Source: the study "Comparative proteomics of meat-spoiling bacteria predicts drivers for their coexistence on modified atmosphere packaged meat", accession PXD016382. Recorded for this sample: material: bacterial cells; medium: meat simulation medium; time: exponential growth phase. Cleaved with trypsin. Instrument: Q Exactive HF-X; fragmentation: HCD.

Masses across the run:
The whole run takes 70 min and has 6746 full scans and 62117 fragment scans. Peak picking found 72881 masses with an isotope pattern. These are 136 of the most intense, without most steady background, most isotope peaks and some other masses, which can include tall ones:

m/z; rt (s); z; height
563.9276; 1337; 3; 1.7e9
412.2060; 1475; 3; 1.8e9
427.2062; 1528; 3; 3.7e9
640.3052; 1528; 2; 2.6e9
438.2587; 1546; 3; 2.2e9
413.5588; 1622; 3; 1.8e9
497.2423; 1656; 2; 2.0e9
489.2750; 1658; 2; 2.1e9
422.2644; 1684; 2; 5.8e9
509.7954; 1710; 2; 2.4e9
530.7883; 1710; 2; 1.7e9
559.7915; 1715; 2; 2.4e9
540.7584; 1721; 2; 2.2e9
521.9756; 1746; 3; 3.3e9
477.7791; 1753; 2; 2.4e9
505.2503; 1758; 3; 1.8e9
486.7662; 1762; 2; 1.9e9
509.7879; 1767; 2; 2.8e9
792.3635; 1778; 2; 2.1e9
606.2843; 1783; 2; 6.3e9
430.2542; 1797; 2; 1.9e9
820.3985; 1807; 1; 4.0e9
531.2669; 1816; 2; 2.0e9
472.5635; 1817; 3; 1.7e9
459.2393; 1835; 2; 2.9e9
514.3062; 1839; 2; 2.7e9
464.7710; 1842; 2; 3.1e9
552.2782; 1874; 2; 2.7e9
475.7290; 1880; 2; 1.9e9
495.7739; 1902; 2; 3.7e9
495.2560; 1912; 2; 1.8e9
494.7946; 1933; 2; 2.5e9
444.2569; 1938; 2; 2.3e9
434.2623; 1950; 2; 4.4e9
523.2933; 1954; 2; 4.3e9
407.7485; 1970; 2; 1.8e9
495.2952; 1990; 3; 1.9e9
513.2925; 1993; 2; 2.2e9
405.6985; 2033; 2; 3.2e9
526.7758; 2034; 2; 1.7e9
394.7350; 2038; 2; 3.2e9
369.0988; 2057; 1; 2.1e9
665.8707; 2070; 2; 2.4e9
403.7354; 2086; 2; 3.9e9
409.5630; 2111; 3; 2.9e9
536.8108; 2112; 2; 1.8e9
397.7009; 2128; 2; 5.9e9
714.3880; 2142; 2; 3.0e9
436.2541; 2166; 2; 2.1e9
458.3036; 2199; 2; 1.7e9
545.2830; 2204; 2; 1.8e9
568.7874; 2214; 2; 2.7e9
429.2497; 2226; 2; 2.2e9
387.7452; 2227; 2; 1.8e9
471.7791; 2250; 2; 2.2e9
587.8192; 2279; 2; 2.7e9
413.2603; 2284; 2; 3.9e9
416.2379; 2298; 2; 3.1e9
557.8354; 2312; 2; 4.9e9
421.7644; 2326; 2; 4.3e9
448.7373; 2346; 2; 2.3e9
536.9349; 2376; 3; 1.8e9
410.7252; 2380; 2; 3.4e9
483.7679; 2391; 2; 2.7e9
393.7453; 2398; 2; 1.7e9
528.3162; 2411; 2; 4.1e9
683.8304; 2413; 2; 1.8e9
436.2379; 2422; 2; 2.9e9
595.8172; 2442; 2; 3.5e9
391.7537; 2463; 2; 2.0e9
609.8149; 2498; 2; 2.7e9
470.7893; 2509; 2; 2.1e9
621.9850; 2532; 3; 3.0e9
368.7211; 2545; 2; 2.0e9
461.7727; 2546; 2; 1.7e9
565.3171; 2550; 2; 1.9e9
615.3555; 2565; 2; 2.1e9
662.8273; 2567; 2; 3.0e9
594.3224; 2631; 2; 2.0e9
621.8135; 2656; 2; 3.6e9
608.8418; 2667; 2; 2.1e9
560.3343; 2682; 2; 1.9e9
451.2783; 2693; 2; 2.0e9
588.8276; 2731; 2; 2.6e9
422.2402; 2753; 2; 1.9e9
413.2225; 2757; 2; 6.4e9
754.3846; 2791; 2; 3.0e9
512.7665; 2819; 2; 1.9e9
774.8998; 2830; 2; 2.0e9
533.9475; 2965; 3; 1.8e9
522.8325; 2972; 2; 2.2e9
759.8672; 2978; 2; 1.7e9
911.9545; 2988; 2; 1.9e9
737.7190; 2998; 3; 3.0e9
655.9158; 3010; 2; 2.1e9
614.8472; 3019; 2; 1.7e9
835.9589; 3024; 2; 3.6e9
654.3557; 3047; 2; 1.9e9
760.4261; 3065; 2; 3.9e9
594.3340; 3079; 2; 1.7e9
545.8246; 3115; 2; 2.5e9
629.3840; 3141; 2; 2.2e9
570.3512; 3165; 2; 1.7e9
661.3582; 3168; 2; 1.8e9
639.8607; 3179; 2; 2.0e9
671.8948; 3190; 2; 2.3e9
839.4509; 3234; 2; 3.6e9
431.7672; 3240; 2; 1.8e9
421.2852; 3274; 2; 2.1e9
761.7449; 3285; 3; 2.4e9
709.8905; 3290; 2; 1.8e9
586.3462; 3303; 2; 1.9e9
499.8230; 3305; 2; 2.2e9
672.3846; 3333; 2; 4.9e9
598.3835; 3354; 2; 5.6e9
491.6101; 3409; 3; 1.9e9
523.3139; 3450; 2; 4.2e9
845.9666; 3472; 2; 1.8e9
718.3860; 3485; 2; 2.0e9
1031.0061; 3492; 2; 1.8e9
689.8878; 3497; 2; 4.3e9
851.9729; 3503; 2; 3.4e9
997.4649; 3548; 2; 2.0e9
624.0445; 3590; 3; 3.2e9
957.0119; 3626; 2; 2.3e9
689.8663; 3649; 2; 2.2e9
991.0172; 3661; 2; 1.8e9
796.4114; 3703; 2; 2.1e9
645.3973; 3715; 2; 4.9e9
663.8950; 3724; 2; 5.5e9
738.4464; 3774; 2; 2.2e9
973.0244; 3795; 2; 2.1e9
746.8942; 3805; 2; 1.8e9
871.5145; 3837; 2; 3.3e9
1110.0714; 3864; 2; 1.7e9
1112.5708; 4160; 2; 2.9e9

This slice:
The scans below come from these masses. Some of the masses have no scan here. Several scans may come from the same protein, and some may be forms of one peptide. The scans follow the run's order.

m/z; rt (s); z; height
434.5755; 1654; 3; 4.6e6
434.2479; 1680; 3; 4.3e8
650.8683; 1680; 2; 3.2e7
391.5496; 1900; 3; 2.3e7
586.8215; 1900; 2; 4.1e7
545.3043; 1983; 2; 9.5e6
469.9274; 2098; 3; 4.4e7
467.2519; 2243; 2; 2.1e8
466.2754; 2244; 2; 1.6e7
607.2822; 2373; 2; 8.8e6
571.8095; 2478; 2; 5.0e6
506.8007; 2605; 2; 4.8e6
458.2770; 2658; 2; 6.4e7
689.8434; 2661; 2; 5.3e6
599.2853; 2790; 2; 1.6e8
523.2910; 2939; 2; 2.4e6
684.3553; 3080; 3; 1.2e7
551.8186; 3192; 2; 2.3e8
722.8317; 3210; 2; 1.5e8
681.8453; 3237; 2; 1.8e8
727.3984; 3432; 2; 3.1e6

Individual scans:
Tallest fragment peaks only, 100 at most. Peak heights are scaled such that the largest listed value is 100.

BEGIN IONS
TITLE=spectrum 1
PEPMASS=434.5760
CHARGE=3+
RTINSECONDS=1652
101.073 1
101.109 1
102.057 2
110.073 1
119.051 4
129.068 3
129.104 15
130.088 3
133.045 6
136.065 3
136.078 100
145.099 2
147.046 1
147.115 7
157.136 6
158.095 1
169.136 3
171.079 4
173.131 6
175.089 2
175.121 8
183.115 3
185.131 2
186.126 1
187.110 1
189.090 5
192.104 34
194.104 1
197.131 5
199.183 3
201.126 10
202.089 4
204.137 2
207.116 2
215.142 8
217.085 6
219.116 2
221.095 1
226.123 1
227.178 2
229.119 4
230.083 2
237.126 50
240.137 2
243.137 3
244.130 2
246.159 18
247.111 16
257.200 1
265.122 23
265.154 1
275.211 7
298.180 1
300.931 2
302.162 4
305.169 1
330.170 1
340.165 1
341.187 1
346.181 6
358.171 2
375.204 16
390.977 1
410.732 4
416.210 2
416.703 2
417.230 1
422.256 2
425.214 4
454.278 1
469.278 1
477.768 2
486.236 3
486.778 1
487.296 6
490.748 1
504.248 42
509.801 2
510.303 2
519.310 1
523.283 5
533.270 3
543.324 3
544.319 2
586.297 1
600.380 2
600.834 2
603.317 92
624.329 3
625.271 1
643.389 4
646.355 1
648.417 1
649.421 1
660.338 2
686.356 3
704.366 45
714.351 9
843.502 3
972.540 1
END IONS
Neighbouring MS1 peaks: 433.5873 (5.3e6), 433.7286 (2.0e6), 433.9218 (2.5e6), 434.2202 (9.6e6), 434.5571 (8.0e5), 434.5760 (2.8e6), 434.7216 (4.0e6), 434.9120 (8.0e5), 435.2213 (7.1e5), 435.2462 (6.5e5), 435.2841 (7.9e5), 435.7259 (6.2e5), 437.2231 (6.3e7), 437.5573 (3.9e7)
Explained peaks: y1 +K = 147.115, y2 +K = 275.211, y4 +PD = 487.296, y5 +L = 600.380, y7 +N[Deamidated]K = 843.502, y7^2+ = 422.256, y8 +E = 972.540, y8^2+ = 486.778, y9^2+ +L = 543.324, y10^2+ +D = 600.834, b2 +TD = 217.085, b3 +L = 330.170, y1-18 = 129.104, y1-17 = 130.088, y2-18 = 257.200, y3-17^2+ = 187.110, y4-18 = 469.278, y8-18^2+ = 477.768, a2 = 189.090, K immonium = 101.109, E immonium = 102.057
Interpretation: TDLEN[Deamidated]KLPDKK, high

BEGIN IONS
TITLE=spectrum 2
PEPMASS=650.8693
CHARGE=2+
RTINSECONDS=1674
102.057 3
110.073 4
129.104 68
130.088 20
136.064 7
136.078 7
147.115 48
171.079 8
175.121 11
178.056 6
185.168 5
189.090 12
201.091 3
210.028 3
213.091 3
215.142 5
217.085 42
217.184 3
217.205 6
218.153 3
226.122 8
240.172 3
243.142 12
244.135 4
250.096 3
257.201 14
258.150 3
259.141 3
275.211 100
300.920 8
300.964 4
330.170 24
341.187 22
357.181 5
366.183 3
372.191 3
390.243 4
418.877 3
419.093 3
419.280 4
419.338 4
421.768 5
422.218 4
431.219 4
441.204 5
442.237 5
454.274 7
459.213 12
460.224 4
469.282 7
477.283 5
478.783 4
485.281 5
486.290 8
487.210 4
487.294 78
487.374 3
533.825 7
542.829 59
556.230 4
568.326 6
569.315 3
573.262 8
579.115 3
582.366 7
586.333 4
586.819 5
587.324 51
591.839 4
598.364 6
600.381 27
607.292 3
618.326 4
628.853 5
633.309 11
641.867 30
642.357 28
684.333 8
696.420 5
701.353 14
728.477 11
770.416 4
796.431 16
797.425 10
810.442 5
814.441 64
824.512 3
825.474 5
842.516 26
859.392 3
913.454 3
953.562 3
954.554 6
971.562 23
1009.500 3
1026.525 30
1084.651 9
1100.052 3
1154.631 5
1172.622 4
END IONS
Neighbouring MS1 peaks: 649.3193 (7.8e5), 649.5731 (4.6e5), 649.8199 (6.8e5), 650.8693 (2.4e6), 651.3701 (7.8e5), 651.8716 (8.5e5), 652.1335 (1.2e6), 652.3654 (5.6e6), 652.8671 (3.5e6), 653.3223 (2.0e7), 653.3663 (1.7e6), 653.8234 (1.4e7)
Against scan 1, this peptide measures about 0.98 Da lighter. The peaks in common include scan 1's b2, b3, y1, y2, y4 and y5. Moved by the same mass, divided by the ion's charge: scan 1's y7 to 842.516, y7^2+ to 421.768, y8 to 971.562, y8^2+ to 486.290, y9^2+ to 542.829.
Explained peaks: y1 +K = 147.115, y2 +K = 275.211, y3 +D = 390.243, y4 +P = 487.294, y5 +L = 600.381, y6 +K = 728.477, y7 +N = 842.516, y7^2+ = 421.768, y8 +E = 971.562, y8^2+ = 486.290, y9 +L = 1084.651, y9^2+ = 542.829, b2 +TD = 217.085, b3 +L = 330.170, b4 +E = 459.213, b5 +N = 573.262, b6 +K = 701.353, b7 +L = 814.441, b9 +PD = 1026.525, b10 +K = 1154.631, y1-18 = 129.104, y1-17 = 130.088, y2-18 = 257.201, y4-18 = 469.282, y5-18 = 582.366, y7-18 = 824.512, y8-18 = 953.562, y8-18^2+ = 477.283, y9-18^2+ = 533.825, b4-18 = 441.204, b5-17 = 556.230, b6-17 = 684.333, b7-18 = 796.431, b9-17 = 1009.500, a2 = 189.090, a4 = 431.219, prec-18^2+ = 641.867, prec-17^2+ = 642.357, internal PD = 213.091, internal PDK = 341.187, internal LEN = 357.181, internal ENK = 372.191, internal KLPD = 454.274, internal LENK = 485.281, E immonium = 102.057
Interpretation: TDLENKLPDKK, very high

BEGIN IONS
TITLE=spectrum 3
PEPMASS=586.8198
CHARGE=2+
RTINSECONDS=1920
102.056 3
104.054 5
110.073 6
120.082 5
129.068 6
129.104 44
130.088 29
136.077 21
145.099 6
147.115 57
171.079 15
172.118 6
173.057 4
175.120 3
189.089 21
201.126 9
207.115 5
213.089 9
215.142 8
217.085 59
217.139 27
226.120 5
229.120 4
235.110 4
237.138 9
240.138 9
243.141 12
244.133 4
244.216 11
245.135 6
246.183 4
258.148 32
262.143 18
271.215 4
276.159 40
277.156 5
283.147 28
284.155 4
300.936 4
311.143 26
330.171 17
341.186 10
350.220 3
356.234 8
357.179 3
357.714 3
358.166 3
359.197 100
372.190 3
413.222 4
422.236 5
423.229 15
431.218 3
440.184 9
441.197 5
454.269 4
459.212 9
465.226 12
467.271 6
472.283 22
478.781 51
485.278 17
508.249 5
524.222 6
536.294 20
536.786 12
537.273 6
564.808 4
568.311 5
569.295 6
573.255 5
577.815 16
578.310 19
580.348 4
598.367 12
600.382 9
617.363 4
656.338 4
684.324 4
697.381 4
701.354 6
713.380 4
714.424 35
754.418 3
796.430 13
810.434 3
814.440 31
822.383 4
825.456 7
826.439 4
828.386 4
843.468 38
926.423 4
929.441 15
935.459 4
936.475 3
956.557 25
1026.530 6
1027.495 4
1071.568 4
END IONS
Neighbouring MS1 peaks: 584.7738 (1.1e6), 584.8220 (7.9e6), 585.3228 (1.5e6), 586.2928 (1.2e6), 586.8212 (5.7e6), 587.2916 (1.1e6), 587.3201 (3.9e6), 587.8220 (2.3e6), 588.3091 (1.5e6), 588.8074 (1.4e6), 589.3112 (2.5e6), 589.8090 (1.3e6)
Compared with scan 2, this peptide measures about 128.10 Da lighter. Recurring here: scan 2's b2, b3, b4, b5, b6, b7, b9 and y1. Moved by the same mass: that scan's y3 to 262.143 (y2 here), y4 to 359.197 (y3 here), y5 to 472.283 (y4 here), y6 to 600.382 (y5 here), y7 to 714.424 (y6 here).
Explained peaks: y1 +K = 147.115, y2 +D = 262.143, y3 +P = 359.197, y4 +L = 472.283, y5 +K = 600.382, y6 +N = 714.424, y6^2+ = 357.714, y7 +E = 843.468, y7^2+ = 422.236, y8 +L = 956.557, y8^2+ = 478.781, y9^2+ +D = 536.294, b2 +TD = 217.085, b3 +L = 330.171, b4 +E = 459.212, b5 +N = 573.255, b6 +K = 701.354, b7 +L = 814.440, b9 +PD = 1026.530, y1-18 = 129.104, y1-17 = 130.088, y2-18 = 244.133, y3-18 = 341.186, y4-18 = 454.269, y7-18 = 825.456, y7-17 = 826.439, b6-17 = 684.324, b7-18 = 796.430, a2 = 189.089, a4 = 431.218, prec-18^2+ = 577.815, prec-17^2+ = 578.310, internal DL-28 = 201.126, internal PD = 213.089, internal DL = 229.120, internal NKL = 356.234, internal LEN = 357.179, internal DLE = 358.166, internal ENK = 372.190, internal LENK = 485.278, E immonium = 102.056
Interpretation: TDLENKLPDK, very high

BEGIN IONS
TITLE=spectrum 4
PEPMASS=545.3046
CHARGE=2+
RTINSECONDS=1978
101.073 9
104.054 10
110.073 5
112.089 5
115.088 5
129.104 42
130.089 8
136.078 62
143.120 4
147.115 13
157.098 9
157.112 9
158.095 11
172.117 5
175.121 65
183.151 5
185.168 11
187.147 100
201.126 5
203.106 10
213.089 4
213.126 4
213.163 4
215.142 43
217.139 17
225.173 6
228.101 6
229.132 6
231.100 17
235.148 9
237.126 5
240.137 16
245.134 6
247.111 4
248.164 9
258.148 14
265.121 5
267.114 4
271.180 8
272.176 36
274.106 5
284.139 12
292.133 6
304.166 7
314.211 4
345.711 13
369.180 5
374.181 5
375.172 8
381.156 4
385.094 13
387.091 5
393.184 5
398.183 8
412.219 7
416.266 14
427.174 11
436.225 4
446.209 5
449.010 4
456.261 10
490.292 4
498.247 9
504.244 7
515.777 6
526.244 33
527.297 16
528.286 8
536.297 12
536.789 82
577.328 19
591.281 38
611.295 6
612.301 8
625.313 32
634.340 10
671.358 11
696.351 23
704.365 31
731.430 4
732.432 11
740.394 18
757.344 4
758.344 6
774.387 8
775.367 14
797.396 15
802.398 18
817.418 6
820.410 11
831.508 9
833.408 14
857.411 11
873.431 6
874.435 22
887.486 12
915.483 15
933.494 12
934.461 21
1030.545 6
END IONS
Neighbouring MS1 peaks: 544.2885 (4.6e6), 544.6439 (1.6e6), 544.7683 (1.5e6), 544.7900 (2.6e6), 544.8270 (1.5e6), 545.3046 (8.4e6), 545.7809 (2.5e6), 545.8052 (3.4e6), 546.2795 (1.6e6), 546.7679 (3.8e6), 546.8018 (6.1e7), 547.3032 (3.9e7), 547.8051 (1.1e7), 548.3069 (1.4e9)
Explained peaks: y1 +R = 175.121, y6 = 634.340, y8 +GE = 820.410, y9 +I = 933.494, b4 = 456.261, b7 +GAS = 671.358, b8 +M = 802.398, b9 +L = 915.483, y1-18 = 157.112, y1-17 = 158.095, y2-17 = 271.180, a9 = 887.486, prec-18^2+ = 536.297, prec-17^2+ = 536.789, M immonium = 104.054, R-17 immonium = 112.089
Interpretation: RIGEGASMLR, high

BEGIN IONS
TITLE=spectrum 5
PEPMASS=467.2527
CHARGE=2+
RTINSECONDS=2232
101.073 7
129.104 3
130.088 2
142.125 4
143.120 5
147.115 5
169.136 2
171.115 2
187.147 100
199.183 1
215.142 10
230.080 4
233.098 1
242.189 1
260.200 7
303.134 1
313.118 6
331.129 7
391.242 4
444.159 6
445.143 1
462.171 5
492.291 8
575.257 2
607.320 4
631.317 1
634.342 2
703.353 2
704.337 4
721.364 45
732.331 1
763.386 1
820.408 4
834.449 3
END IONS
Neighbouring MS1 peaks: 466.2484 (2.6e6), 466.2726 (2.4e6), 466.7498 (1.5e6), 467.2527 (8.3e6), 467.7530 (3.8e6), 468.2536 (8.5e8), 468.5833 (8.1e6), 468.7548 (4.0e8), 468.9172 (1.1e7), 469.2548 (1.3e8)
Explained peaks: y6 = 634.342, y7 +E = 763.386, y8 +G = 820.408, b2 +IG = 171.115, a2 = 143.120
Interpretation: IGEGASMLR, moderate or IGEGAAM[Oxidation]LR, very low
More than one sequence is compatible with the scan.

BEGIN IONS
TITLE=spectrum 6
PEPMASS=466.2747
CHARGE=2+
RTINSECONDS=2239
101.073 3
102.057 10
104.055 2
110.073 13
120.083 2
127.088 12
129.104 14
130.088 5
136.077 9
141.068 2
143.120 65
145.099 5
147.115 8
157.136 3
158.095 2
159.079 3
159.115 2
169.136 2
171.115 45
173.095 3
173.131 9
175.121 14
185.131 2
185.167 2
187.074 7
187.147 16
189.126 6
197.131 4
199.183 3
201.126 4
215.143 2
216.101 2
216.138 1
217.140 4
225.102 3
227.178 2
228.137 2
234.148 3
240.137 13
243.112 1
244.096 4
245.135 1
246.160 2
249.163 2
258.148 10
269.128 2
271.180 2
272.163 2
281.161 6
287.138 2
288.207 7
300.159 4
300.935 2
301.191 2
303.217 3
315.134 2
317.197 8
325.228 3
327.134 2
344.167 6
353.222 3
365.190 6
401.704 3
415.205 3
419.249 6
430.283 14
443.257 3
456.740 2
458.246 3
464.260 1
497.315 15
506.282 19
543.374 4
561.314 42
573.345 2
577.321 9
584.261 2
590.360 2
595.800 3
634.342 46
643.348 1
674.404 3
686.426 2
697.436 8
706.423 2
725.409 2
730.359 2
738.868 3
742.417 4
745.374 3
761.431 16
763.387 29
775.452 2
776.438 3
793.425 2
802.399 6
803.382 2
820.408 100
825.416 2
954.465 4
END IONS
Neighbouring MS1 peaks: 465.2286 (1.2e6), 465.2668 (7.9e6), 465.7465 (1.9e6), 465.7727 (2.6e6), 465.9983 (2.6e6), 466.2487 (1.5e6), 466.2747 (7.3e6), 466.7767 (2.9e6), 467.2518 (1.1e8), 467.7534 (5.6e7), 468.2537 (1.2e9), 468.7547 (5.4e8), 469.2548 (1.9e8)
Explained peaks: y1 +K = 147.115, y3 +M[Oxidation]A = 365.190, y4 +V = 464.260, y5 +P = 561.314, y5^2+ = 281.161, y6 +I = 674.404, y7 +S = 761.431, b2 +AV = 171.115, b3 +S = 258.148, y1-18 = 129.104, y1-17 = 130.088, y2-17 = 201.126, y3-64 = 301.191, y5-64 = 497.315, y5-64^2+ = 249.163, y7-64 = 697.436, b3-18 = 240.137, b4-18 = 353.222, a2 = 143.120, internal PVM[Oxidation] = 344.167, internal PVM[Oxidation]A = 415.205, M immonium = 104.055
Interpretation: AVSIPVM[Oxidation]AK, very high

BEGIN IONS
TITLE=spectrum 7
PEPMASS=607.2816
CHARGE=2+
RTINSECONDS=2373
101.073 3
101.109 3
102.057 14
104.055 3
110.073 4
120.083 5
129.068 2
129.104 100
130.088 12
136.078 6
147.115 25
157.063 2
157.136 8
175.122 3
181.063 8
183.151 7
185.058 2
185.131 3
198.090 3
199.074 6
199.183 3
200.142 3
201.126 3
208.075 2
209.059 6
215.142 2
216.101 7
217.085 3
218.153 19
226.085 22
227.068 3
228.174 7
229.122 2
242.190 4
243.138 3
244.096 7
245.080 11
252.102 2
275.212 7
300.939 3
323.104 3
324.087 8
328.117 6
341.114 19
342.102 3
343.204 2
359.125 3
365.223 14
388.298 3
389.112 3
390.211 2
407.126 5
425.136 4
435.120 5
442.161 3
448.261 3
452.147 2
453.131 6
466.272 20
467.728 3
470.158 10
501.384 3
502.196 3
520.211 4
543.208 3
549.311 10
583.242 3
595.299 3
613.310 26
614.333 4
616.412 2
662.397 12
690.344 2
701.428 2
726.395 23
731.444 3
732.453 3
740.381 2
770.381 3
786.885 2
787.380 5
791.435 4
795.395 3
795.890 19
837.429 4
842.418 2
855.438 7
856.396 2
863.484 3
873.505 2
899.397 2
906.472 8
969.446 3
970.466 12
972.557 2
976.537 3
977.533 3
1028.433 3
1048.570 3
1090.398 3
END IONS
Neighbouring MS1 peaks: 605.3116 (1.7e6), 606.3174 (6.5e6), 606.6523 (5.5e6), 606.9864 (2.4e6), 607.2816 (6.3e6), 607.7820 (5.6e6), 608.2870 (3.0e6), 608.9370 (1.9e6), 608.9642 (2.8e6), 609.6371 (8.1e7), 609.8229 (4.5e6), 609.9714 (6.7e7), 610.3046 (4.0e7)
Explained peaks: y1 +K = 147.115, y2 +A = 218.153, y3 +F = 365.223, y4 +T = 466.272, y5 +M[Oxidation] = 613.310, y6 +L = 726.395, y7 +E = 855.438, y8 +D = 970.466, b2 +EN = 244.096, b3 +D = 359.125, y1-18 = 129.104, y1-17 = 130.088, y2-18 = 200.142, y2-17 = 201.126, y4-18 = 448.261, y5-64 = 549.311, y5-18 = 595.299, y6-64 = 662.397, y7-64 = 791.435, y7-18 = 837.429, y8-64 = 906.472, b2-18 = 226.085, b2-17 = 227.068, b3-18 = 341.114, b3-17 = 342.102, b4-18 = 470.158, b5-18 = 583.242, a1 = 102.057, a2 = 216.101, K immonium = 101.109, M immonium = 104.055, F immonium = 120.083
Interpretation: ENDELM[Oxidation]TFAK, very high

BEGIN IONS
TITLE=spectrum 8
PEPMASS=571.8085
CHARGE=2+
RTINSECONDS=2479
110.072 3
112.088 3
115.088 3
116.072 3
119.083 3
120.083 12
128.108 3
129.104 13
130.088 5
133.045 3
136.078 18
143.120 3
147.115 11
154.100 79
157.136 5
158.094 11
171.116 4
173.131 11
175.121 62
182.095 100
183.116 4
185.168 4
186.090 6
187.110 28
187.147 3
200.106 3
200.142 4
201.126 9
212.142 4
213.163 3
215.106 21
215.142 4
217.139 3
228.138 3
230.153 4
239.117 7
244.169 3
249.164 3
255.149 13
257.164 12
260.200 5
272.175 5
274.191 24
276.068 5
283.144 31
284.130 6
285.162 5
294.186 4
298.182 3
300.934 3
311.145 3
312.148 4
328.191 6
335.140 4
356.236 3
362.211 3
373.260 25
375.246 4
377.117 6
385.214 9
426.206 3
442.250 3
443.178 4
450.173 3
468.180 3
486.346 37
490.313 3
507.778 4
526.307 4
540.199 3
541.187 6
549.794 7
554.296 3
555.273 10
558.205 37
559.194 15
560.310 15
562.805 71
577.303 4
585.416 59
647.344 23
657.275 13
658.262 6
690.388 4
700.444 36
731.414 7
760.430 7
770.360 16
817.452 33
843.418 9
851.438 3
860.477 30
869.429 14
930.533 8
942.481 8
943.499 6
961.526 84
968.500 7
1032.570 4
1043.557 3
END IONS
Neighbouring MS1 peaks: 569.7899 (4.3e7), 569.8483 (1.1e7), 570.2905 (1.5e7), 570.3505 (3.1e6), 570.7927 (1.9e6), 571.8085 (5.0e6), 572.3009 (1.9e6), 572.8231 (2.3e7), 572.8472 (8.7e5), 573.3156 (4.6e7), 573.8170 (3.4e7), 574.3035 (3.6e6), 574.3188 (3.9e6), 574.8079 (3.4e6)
Explained peaks: none made
Interpretation: none found

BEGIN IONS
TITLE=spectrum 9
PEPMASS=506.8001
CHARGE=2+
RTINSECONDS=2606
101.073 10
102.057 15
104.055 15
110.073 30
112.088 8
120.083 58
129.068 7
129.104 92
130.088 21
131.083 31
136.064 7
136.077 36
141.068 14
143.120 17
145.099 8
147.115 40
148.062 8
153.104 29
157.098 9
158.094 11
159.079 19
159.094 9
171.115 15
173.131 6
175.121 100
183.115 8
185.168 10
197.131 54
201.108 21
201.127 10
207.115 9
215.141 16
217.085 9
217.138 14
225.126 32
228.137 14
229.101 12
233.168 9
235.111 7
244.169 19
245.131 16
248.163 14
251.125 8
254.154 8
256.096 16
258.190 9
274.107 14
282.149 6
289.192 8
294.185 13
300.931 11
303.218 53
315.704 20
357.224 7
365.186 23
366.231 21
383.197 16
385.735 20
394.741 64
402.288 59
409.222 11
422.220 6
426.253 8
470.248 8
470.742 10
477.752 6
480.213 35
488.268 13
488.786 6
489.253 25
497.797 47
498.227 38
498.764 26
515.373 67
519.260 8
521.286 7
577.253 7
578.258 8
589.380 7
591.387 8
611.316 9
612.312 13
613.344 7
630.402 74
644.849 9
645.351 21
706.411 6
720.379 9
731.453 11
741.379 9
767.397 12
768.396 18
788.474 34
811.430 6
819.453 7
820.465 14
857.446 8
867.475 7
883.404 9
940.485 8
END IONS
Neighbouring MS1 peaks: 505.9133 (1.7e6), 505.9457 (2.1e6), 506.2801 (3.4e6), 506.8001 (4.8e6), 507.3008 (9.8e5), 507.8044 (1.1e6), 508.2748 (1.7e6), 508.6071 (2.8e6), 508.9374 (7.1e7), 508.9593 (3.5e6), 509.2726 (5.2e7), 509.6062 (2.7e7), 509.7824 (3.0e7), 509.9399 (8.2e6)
Explained peaks: y1 +R = 175.121, y2 +K = 303.218, y3 +V = 402.288, y4 +L = 515.373, y4^2+ = 258.190, y5 +D = 630.402, y5^2+ = 315.704, y6 +T = 731.453, y6^2+ = 366.231, y7 +G = 788.474, y7^2+ = 394.741, b2 +[Gln->pyro-Glu]-QL = 225.126, b3 +G = 282.149, b4 +T = 383.197, b5 +D = 498.227, b6 +L = 611.316, y1-17 = 158.094, y6-18^2+ = 357.224, y7-18^2+ = 385.735, b2-18 = 207.115, b4-18 = 365.186, b5-18 = 480.213, b8-18 = 820.465, a2 = 197.131, a3 = 254.154, prec-18^2+ = 497.797, internal GT-28 = 131.083, internal GT-18 = 141.068, internal LG-28 = 143.120, internal GT = 159.079, internal LG = 171.115, internal TD = 217.085, internal GTD-18 = 256.096, internal GTD = 274.107, Q immonium = 101.073, R-17 immonium = 112.088
Interpretation: [Gln->pyro-Glu]-QLGTDLVKR, very high

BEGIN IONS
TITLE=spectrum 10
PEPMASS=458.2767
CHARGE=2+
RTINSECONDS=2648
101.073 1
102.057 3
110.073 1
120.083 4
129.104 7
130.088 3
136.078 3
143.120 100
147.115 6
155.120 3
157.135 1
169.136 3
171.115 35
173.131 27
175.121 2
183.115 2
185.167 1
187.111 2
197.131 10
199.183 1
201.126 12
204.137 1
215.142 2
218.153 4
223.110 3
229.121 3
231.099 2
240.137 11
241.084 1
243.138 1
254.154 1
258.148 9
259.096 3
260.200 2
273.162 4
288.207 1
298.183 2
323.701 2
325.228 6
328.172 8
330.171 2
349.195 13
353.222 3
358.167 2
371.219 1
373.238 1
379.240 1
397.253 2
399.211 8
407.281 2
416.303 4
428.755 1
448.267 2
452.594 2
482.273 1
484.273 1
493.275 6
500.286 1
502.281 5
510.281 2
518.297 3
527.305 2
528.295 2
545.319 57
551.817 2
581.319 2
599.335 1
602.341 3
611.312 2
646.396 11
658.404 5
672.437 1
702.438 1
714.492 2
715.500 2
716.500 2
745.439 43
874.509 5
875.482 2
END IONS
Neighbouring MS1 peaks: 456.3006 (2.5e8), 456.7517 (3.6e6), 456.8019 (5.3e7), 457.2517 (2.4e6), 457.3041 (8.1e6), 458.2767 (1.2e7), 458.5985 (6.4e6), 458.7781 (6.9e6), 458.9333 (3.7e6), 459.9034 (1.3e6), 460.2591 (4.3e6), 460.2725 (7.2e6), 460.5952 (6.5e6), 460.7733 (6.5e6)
Compared with scan 6, this peptide measures about 16.00 Da lighter. Recurring here: that scan's b2, b3 and y1. Shifted by that mass, divided by the ion's charge: scan 6's y3 to 349.195, y4 to 448.267, y5 to 545.319, y5^2+ to 273.162, y6 to 658.404.
Explained peaks: y1 +K = 147.115, y2 +A = 218.153, y3 +M = 349.195, y4 +V = 448.267, y5 +P = 545.319, y5^2+ = 273.162, y6 +I = 658.404, y7 +S = 745.439, b2 +AV = 171.115, b3 +S = 258.148, y1-18 = 129.104, y1-17 = 130.088, y2-17 = 201.126, y5-17 = 528.295, b3-18 = 240.137, b4-18 = 353.222, a2 = 143.120, internal PV-28 = 169.136, internal VS = 187.111, internal PV = 197.131, internal SIP = 298.183, internal PVM = 328.172, internal VSIP = 397.253, internal PVMA = 399.211
Interpretation: AVSIPVMAK, very high

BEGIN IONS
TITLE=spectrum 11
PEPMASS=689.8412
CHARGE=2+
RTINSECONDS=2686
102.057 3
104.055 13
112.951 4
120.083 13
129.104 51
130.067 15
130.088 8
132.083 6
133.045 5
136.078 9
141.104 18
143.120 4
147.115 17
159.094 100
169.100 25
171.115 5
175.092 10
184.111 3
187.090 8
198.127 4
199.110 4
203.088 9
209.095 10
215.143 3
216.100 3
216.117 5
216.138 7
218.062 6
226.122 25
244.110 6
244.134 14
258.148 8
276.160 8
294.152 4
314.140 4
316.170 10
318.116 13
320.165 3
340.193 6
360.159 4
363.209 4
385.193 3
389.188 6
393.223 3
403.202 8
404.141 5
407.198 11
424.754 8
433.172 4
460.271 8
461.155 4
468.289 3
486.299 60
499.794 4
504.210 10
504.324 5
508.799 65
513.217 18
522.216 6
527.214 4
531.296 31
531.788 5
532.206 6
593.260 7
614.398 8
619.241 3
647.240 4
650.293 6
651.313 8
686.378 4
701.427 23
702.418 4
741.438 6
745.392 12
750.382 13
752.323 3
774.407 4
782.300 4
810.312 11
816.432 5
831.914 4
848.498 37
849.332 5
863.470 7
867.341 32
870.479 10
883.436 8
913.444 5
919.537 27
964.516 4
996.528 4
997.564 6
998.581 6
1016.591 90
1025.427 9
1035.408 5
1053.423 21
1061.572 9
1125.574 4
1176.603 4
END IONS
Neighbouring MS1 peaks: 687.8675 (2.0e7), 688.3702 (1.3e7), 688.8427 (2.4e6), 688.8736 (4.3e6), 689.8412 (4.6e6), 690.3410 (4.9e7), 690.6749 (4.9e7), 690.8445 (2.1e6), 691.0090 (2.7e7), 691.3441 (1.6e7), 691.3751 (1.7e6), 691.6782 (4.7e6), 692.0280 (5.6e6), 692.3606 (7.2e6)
Explained peaks: y1 +K = 147.115, y2 +M[Oxidation] = 294.152, y3 +V = 393.223, y5 +EE = 651.313, y6 +V = 750.382, y7 +I = 863.470, y8 +T = 964.516, y9 +P = 1061.572, y9^2+ = 531.296, y10 +D = 1176.603, b2 +MA = 203.088, b3 +D = 318.116, y1-18 = 129.104, y1-17 = 130.088, y6-64 = 686.378, a2 = 175.092, E immonium = 102.057, M immonium = 104.055
Interpretation: MADPTIVEEVM[Oxidation]K, high
Probable second peptide in the scan: DKYDAGC[Carbamidomethyl]GWPAFSKPIEK, charge 3, m/z 690.34; its peaks: b2 = 244.134, y2 = 276.160, b3 = 407.198, y4 = 486.299, y5 = 614.398, y6 = 701.427, y7 = 848.498, b8 = 867.341, y8 = 919.537, y9 = 1016.591, b9 = 1053.423

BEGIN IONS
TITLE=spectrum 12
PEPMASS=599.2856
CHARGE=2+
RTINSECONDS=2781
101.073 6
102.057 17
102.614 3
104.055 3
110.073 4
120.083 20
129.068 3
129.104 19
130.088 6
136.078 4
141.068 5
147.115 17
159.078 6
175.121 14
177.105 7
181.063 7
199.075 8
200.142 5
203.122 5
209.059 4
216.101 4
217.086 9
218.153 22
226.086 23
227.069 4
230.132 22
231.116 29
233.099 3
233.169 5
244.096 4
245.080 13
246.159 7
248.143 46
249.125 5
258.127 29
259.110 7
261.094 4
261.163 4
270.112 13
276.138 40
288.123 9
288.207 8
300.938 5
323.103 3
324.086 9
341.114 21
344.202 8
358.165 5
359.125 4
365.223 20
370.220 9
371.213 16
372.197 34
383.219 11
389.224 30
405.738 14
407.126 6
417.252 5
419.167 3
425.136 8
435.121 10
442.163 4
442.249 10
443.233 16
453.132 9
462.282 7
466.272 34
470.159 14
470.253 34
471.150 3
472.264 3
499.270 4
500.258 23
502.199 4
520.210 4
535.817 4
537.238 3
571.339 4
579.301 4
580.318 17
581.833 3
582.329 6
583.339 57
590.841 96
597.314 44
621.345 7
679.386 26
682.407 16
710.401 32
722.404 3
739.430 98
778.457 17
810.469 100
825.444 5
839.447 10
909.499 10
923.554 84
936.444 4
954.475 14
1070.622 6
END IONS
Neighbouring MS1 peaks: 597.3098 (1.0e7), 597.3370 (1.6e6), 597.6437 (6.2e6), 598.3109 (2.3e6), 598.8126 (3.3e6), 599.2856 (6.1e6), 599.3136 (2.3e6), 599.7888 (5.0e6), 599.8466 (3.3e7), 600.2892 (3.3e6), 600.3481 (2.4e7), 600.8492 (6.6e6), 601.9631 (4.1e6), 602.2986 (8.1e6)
Compared with scan 7, this peptide measures about 15.99 Da lighter. Shared peaks include that scan's b2, b3, y1, y2, y3 and y4. Shifted by that mass: scan 7's y5 to 597.314, y6 to 710.401, y7 to 839.447, y8 to 954.475.
Explained peaks: y1 +K = 147.115, y2 +A = 218.153, y3 +F = 365.223, y4 +T = 466.272, y5 +M = 597.314, y6 +L = 710.401, y7 +E = 839.447, y8 +D = 954.475, b2 +EN = 244.096, b3 +D = 359.125, y1-18 = 129.104, y1-17 = 130.088, y2-18 = 200.142, y5-18 = 579.301, b2-18 = 226.086, b2-17 = 227.069, b3-18 = 341.114, b4-18 = 470.159, a1 = 102.057, a2 = 216.101, internal DEL = 358.165, M immonium = 104.055, F immonium = 120.083
Interpretation: ENDELMTFAK, very high
Probable second peptide in the scan: QFLAGVLSHAR, charge 2, m/z 599.85; its peaks: y1 = 175.121, y2 = 246.159, b2 = 276.138, y3 = 383.219, b3 = 389.224, y4 = 470.253, y5 = 583.339, y6 = 682.407, y7 = 739.430, y8 = 810.469, y9 = 923.554, y10 = 1070.622

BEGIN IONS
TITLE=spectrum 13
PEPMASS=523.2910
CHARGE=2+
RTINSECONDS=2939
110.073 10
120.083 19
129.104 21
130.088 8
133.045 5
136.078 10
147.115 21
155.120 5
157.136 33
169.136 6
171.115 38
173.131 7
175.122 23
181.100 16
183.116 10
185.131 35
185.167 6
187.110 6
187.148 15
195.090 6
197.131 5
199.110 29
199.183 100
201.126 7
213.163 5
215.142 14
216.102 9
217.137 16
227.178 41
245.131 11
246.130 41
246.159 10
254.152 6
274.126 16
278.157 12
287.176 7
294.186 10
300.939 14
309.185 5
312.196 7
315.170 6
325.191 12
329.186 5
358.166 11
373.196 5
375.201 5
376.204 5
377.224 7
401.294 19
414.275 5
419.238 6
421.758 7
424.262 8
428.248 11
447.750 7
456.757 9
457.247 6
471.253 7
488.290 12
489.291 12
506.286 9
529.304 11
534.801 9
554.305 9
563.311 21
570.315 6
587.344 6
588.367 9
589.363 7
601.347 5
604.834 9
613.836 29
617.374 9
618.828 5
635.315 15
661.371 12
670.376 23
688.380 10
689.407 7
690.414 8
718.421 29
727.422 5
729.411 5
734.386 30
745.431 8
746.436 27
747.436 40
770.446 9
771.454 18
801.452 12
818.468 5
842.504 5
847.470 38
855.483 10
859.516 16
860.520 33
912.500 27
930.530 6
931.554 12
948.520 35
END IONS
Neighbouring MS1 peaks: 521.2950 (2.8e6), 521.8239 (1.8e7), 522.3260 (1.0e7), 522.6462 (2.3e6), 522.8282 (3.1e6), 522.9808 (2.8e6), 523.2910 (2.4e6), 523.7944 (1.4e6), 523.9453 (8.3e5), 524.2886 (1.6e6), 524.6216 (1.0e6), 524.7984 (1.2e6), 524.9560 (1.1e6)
Explained peaks: y1 +K = 147.115, y2 +M = 278.157, y3 +V = 377.224, y5 +EE = 635.315, y6 +V = 734.386, y7 +I = 847.470, y8 +T = 948.520, b2 +PT = 199.110, b3 +I = 312.196, y1-18 = 129.104, y1-17 = 130.088, b2-18 = 181.100, b3-18 = 294.186, a2 = 171.115
Interpretation: PTIVEEVMK, very high

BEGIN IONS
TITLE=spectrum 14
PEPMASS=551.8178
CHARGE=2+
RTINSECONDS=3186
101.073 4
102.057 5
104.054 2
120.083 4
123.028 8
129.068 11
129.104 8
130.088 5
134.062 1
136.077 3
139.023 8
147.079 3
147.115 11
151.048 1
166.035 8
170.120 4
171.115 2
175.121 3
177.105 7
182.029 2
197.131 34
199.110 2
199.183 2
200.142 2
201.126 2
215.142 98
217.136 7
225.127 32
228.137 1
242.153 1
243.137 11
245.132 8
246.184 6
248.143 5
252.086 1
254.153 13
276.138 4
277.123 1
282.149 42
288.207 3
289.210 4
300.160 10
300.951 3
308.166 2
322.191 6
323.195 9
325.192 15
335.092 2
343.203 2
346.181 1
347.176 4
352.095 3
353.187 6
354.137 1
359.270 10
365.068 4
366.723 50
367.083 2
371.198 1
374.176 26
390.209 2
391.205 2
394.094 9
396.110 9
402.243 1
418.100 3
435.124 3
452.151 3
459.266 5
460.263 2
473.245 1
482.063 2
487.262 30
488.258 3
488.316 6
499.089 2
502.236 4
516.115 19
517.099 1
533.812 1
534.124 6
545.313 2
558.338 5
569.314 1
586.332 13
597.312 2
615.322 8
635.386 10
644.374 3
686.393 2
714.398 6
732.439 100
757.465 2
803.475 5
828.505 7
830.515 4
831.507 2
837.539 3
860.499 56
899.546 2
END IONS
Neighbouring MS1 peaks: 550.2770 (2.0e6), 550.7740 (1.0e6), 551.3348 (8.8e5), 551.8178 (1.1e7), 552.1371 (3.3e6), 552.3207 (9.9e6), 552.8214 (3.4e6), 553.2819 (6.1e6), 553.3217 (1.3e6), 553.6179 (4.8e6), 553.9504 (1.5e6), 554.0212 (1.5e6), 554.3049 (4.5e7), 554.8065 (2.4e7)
Explained peaks: y1 +K = 147.115, y2 +V = 246.184, y3 +L = 359.270, y4 +E = 488.316, y5 +F = 635.386, y6 +P = 732.439, y6^2+ = 366.723, y7 +A = 803.475, y7^2+ = 402.243, y8 +G = 860.499, b2 +EI = 243.137, b3 +G = 300.160, b4 +A = 371.198, b6 +PF = 615.322, y1-18 = 129.104, y1-17 = 130.088, b2-18 = 225.127, b3-18 = 282.149, b4-18 = 353.187, b6-18 = 597.312, a1 = 102.057, a2 = 215.142, a4 = 343.203, internal GA-28 = 101.073, internal GA = 129.068, internal IG = 171.115, internal PF-28 = 217.136, internal IGA = 242.153, internal PF = 245.132, internal FE = 277.123, internal PFE = 374.176, internal FEL = 390.209, internal PFEL = 487.262, internal PFELV = 586.332, F immonium = 120.083
Interpretation: EIGAPFELVK, very high

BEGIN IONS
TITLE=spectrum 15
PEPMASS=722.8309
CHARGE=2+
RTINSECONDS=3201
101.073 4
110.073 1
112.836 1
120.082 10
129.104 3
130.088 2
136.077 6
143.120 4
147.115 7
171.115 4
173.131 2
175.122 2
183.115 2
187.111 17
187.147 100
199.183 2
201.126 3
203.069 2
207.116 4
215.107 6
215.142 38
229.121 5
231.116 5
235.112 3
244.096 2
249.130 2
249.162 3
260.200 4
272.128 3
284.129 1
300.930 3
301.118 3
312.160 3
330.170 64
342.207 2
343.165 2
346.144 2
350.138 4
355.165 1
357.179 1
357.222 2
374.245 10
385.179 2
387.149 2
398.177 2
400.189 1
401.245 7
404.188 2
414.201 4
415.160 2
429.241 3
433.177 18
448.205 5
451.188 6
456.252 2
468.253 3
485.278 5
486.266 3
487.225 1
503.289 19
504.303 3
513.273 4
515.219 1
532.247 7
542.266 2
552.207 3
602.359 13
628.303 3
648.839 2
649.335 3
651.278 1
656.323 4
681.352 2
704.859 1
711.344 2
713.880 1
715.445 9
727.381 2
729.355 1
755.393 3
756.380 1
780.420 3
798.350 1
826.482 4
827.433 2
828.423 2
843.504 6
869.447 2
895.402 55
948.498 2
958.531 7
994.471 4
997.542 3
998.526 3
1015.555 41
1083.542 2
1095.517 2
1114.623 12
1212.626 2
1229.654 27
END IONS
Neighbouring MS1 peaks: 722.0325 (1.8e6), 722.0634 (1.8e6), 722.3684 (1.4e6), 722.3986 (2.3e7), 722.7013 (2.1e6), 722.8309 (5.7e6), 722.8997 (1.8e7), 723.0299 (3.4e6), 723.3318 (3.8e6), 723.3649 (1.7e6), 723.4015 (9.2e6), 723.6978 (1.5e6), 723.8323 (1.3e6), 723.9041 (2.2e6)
Explained peaks: y1 +R = 175.122, y4 +C[Carbamidomethyl]GC[Carbamidomethyl] = 552.207, y5 +V = 651.278, y6 +F = 798.350, y7 +P = 895.402, y7^2+ = 448.205, y8 +V = 994.471, y9 +T = 1095.517, b2 +SD = 203.069, b3 +F = 350.138, b4 +T = 451.188, b4-18 = 433.177, b5-18 = 532.247, F immonium = 120.082
Interpretation: SDFTVPFVC[Carbamidomethyl]GC[Carbamidomethyl]R, very high
Probable second peptide in the scan: TLDVGDQLVENLK, charge 2, m/z 722.40; its peaks: y1 = 147.115, b2 = 215.142, y2 = 260.200, b3 = 330.170, y3 = 374.245, b4 = 429.241, y4 = 503.289, y5 = 602.359, y6 = 715.445, b7 = 729.355, y7 = 843.504, y8 = 958.531, y9 = 1015.555, y10 = 1114.623, y11 = 1229.654

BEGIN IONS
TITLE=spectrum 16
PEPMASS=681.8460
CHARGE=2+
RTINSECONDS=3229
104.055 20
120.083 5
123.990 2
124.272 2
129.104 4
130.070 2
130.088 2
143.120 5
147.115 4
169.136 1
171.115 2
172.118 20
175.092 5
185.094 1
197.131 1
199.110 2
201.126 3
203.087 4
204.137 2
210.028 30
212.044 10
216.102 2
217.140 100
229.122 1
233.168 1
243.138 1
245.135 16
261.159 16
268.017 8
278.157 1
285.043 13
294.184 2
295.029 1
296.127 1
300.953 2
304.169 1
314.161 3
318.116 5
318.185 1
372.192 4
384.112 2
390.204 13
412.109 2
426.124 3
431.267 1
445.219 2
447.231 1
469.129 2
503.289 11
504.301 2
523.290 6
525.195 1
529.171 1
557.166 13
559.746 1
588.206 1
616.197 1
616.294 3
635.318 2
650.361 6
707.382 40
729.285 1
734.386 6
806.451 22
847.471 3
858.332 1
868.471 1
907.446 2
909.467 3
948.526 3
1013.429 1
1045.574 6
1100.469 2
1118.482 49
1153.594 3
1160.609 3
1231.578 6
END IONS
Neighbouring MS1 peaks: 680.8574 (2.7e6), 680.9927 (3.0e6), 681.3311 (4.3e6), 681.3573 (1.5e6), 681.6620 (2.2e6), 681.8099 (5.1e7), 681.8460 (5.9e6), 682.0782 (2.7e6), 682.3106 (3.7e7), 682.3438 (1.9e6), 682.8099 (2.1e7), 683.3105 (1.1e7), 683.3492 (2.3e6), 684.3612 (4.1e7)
Compared with scan 11, this peptide measures about 15.99 Da lighter. Recurring here: scan 11's b2, b3 and y1. Shifted by that mass: scan 11's y2 to 278.157, y5 to 635.318, y6 to 734.386, y7 to 847.471, y8 to 948.526.
Explained peaks: y1 +K = 147.115, y2 +M = 278.157, y5 +EEV = 635.318, y6 +V = 734.386, y7 +I = 847.471, y8 +T = 948.526, y9 +P = 1045.574, y9^2+ = 523.290, y10 +D = 1160.609, b2 +MA = 203.087, b3 +D = 318.116, y1-18 = 129.104, y1-17 = 130.088, a2 = 175.092, M immonium = 104.055
Interpretation: MADPTIVEEVMK, high

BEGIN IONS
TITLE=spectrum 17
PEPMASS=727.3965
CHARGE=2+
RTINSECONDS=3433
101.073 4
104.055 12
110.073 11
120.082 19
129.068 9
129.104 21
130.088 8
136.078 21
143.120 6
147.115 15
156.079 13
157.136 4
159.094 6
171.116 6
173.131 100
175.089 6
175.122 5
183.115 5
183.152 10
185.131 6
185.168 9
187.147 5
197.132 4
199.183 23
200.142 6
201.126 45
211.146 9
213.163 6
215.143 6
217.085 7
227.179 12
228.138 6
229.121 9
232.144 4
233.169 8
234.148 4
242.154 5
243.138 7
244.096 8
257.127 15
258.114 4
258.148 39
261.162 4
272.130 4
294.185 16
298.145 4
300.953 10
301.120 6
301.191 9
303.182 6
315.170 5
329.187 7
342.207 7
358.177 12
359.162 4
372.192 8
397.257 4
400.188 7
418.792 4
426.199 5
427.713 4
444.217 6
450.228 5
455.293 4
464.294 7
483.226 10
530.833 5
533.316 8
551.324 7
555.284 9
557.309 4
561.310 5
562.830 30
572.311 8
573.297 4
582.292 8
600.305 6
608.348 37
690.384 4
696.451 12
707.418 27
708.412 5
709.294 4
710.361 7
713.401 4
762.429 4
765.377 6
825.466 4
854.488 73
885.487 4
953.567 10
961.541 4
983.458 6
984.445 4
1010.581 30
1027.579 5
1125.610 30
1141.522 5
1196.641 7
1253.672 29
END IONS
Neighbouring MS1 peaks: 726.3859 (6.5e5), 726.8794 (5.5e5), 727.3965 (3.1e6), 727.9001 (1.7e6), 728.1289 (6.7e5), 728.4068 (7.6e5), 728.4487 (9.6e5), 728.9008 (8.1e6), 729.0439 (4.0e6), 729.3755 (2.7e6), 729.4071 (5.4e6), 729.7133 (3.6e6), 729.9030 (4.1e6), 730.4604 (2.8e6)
Explained peaks: y1 +K = 147.115, y2 +F = 294.185, y4 +GI = 464.294, y5 +S = 551.324, y6 +G = 608.348, y7 +V = 707.418, y8 +F = 854.488, y9 +V = 953.567, y10 +G = 1010.581, y11 +D = 1125.610, y12 +A = 1196.641, y13 +G = 1253.672, b2 +SL = 201.126, b3 +G = 258.148, b4 +A = 329.187, b5 +D = 444.217, b7 +GV = 600.305, y1-18 = 129.104, y1-17 = 130.088, y5-18 = 533.316, y7-17 = 690.384, b2-18 = 183.115, b5-18 = 426.199, b6-18 = 483.226, b7-18 = 582.292, a2 = 173.131, a4 = 301.191, a7 = 572.311, internal GA-28 = 101.073, internal GA = 129.068, internal LG-28 = 143.120, internal LG = 171.116, internal IF-28 = 233.169, internal LGA = 242.154, internal GAD = 244.096, internal IF = 261.162, internal DGV = 272.130, internal GADG = 301.120, internal GSGI = 315.170, F immonium = 120.082
Interpretation: SLGADGVFVGSGIFK, very high

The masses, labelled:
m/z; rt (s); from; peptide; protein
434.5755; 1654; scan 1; TDLEN[Deamidated]KLPDKK; Universal stress protein (A0AAW8RC87)
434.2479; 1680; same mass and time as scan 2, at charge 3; TDLENKLPDKK; Universal stress protein (A0AAW8RC87)
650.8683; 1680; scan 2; TDLENKLPDKK; Universal stress protein (A0AAW8RC87)
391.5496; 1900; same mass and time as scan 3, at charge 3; TDLENKLPDK; Universal stress protein (A0AAW8RC87)
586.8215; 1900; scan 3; TDLENKLPDK; Universal stress protein (A0AAW8RC87)
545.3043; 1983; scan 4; RIGEGASMLR; pdxS
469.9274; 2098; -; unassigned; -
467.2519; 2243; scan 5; IGEGASMLR (uncertain); pdxS, if the peptide is right
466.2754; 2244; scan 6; AVSIPVM[Oxidation]AK; pdxS
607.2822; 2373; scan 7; ENDELM[Oxidation]TFAK; pdxS
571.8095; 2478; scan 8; unassigned; -
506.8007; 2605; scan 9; [Gln->pyro-Glu]-QLGTDLVKR; pdxS
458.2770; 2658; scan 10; AVSIPVMAK; pdxS
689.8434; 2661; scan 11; MADPTIVEEVM[Oxidation]K; pdxS
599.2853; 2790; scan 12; ENDELMTFAK; pdxS
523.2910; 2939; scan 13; PTIVEEVMK; pdxS
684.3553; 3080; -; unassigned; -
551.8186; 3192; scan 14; EIGAPFELVK; pdxS
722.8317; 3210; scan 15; SDFTVPFVC[Carbamidomethyl]GC[Carbamidomethyl]R; pdxS
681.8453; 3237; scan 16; MADPTIVEEVMK; pdxS
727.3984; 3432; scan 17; SLGADGVFVGSGIFK; pdxS

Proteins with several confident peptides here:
- Scans 1, 2 and 3: 2 peptides of Universal stress protein (MX635_04995, A0AAW8RC87). These scans cover residues 145-155 of its 157 residues.
- Scans 4, 6, 7, 9, 10, 11, 12, 13, 14, 15, 16 and 17: 9 peptides of Pyridoxal 5'-phosphate synthase subunit PdxS (pdxS, A0A7Z8G566). These scans cover residues 4-12, 62-82, 120-131, 139-148, 179-198 and 227-241 of its 295 residues. Scan 5 may belong here too.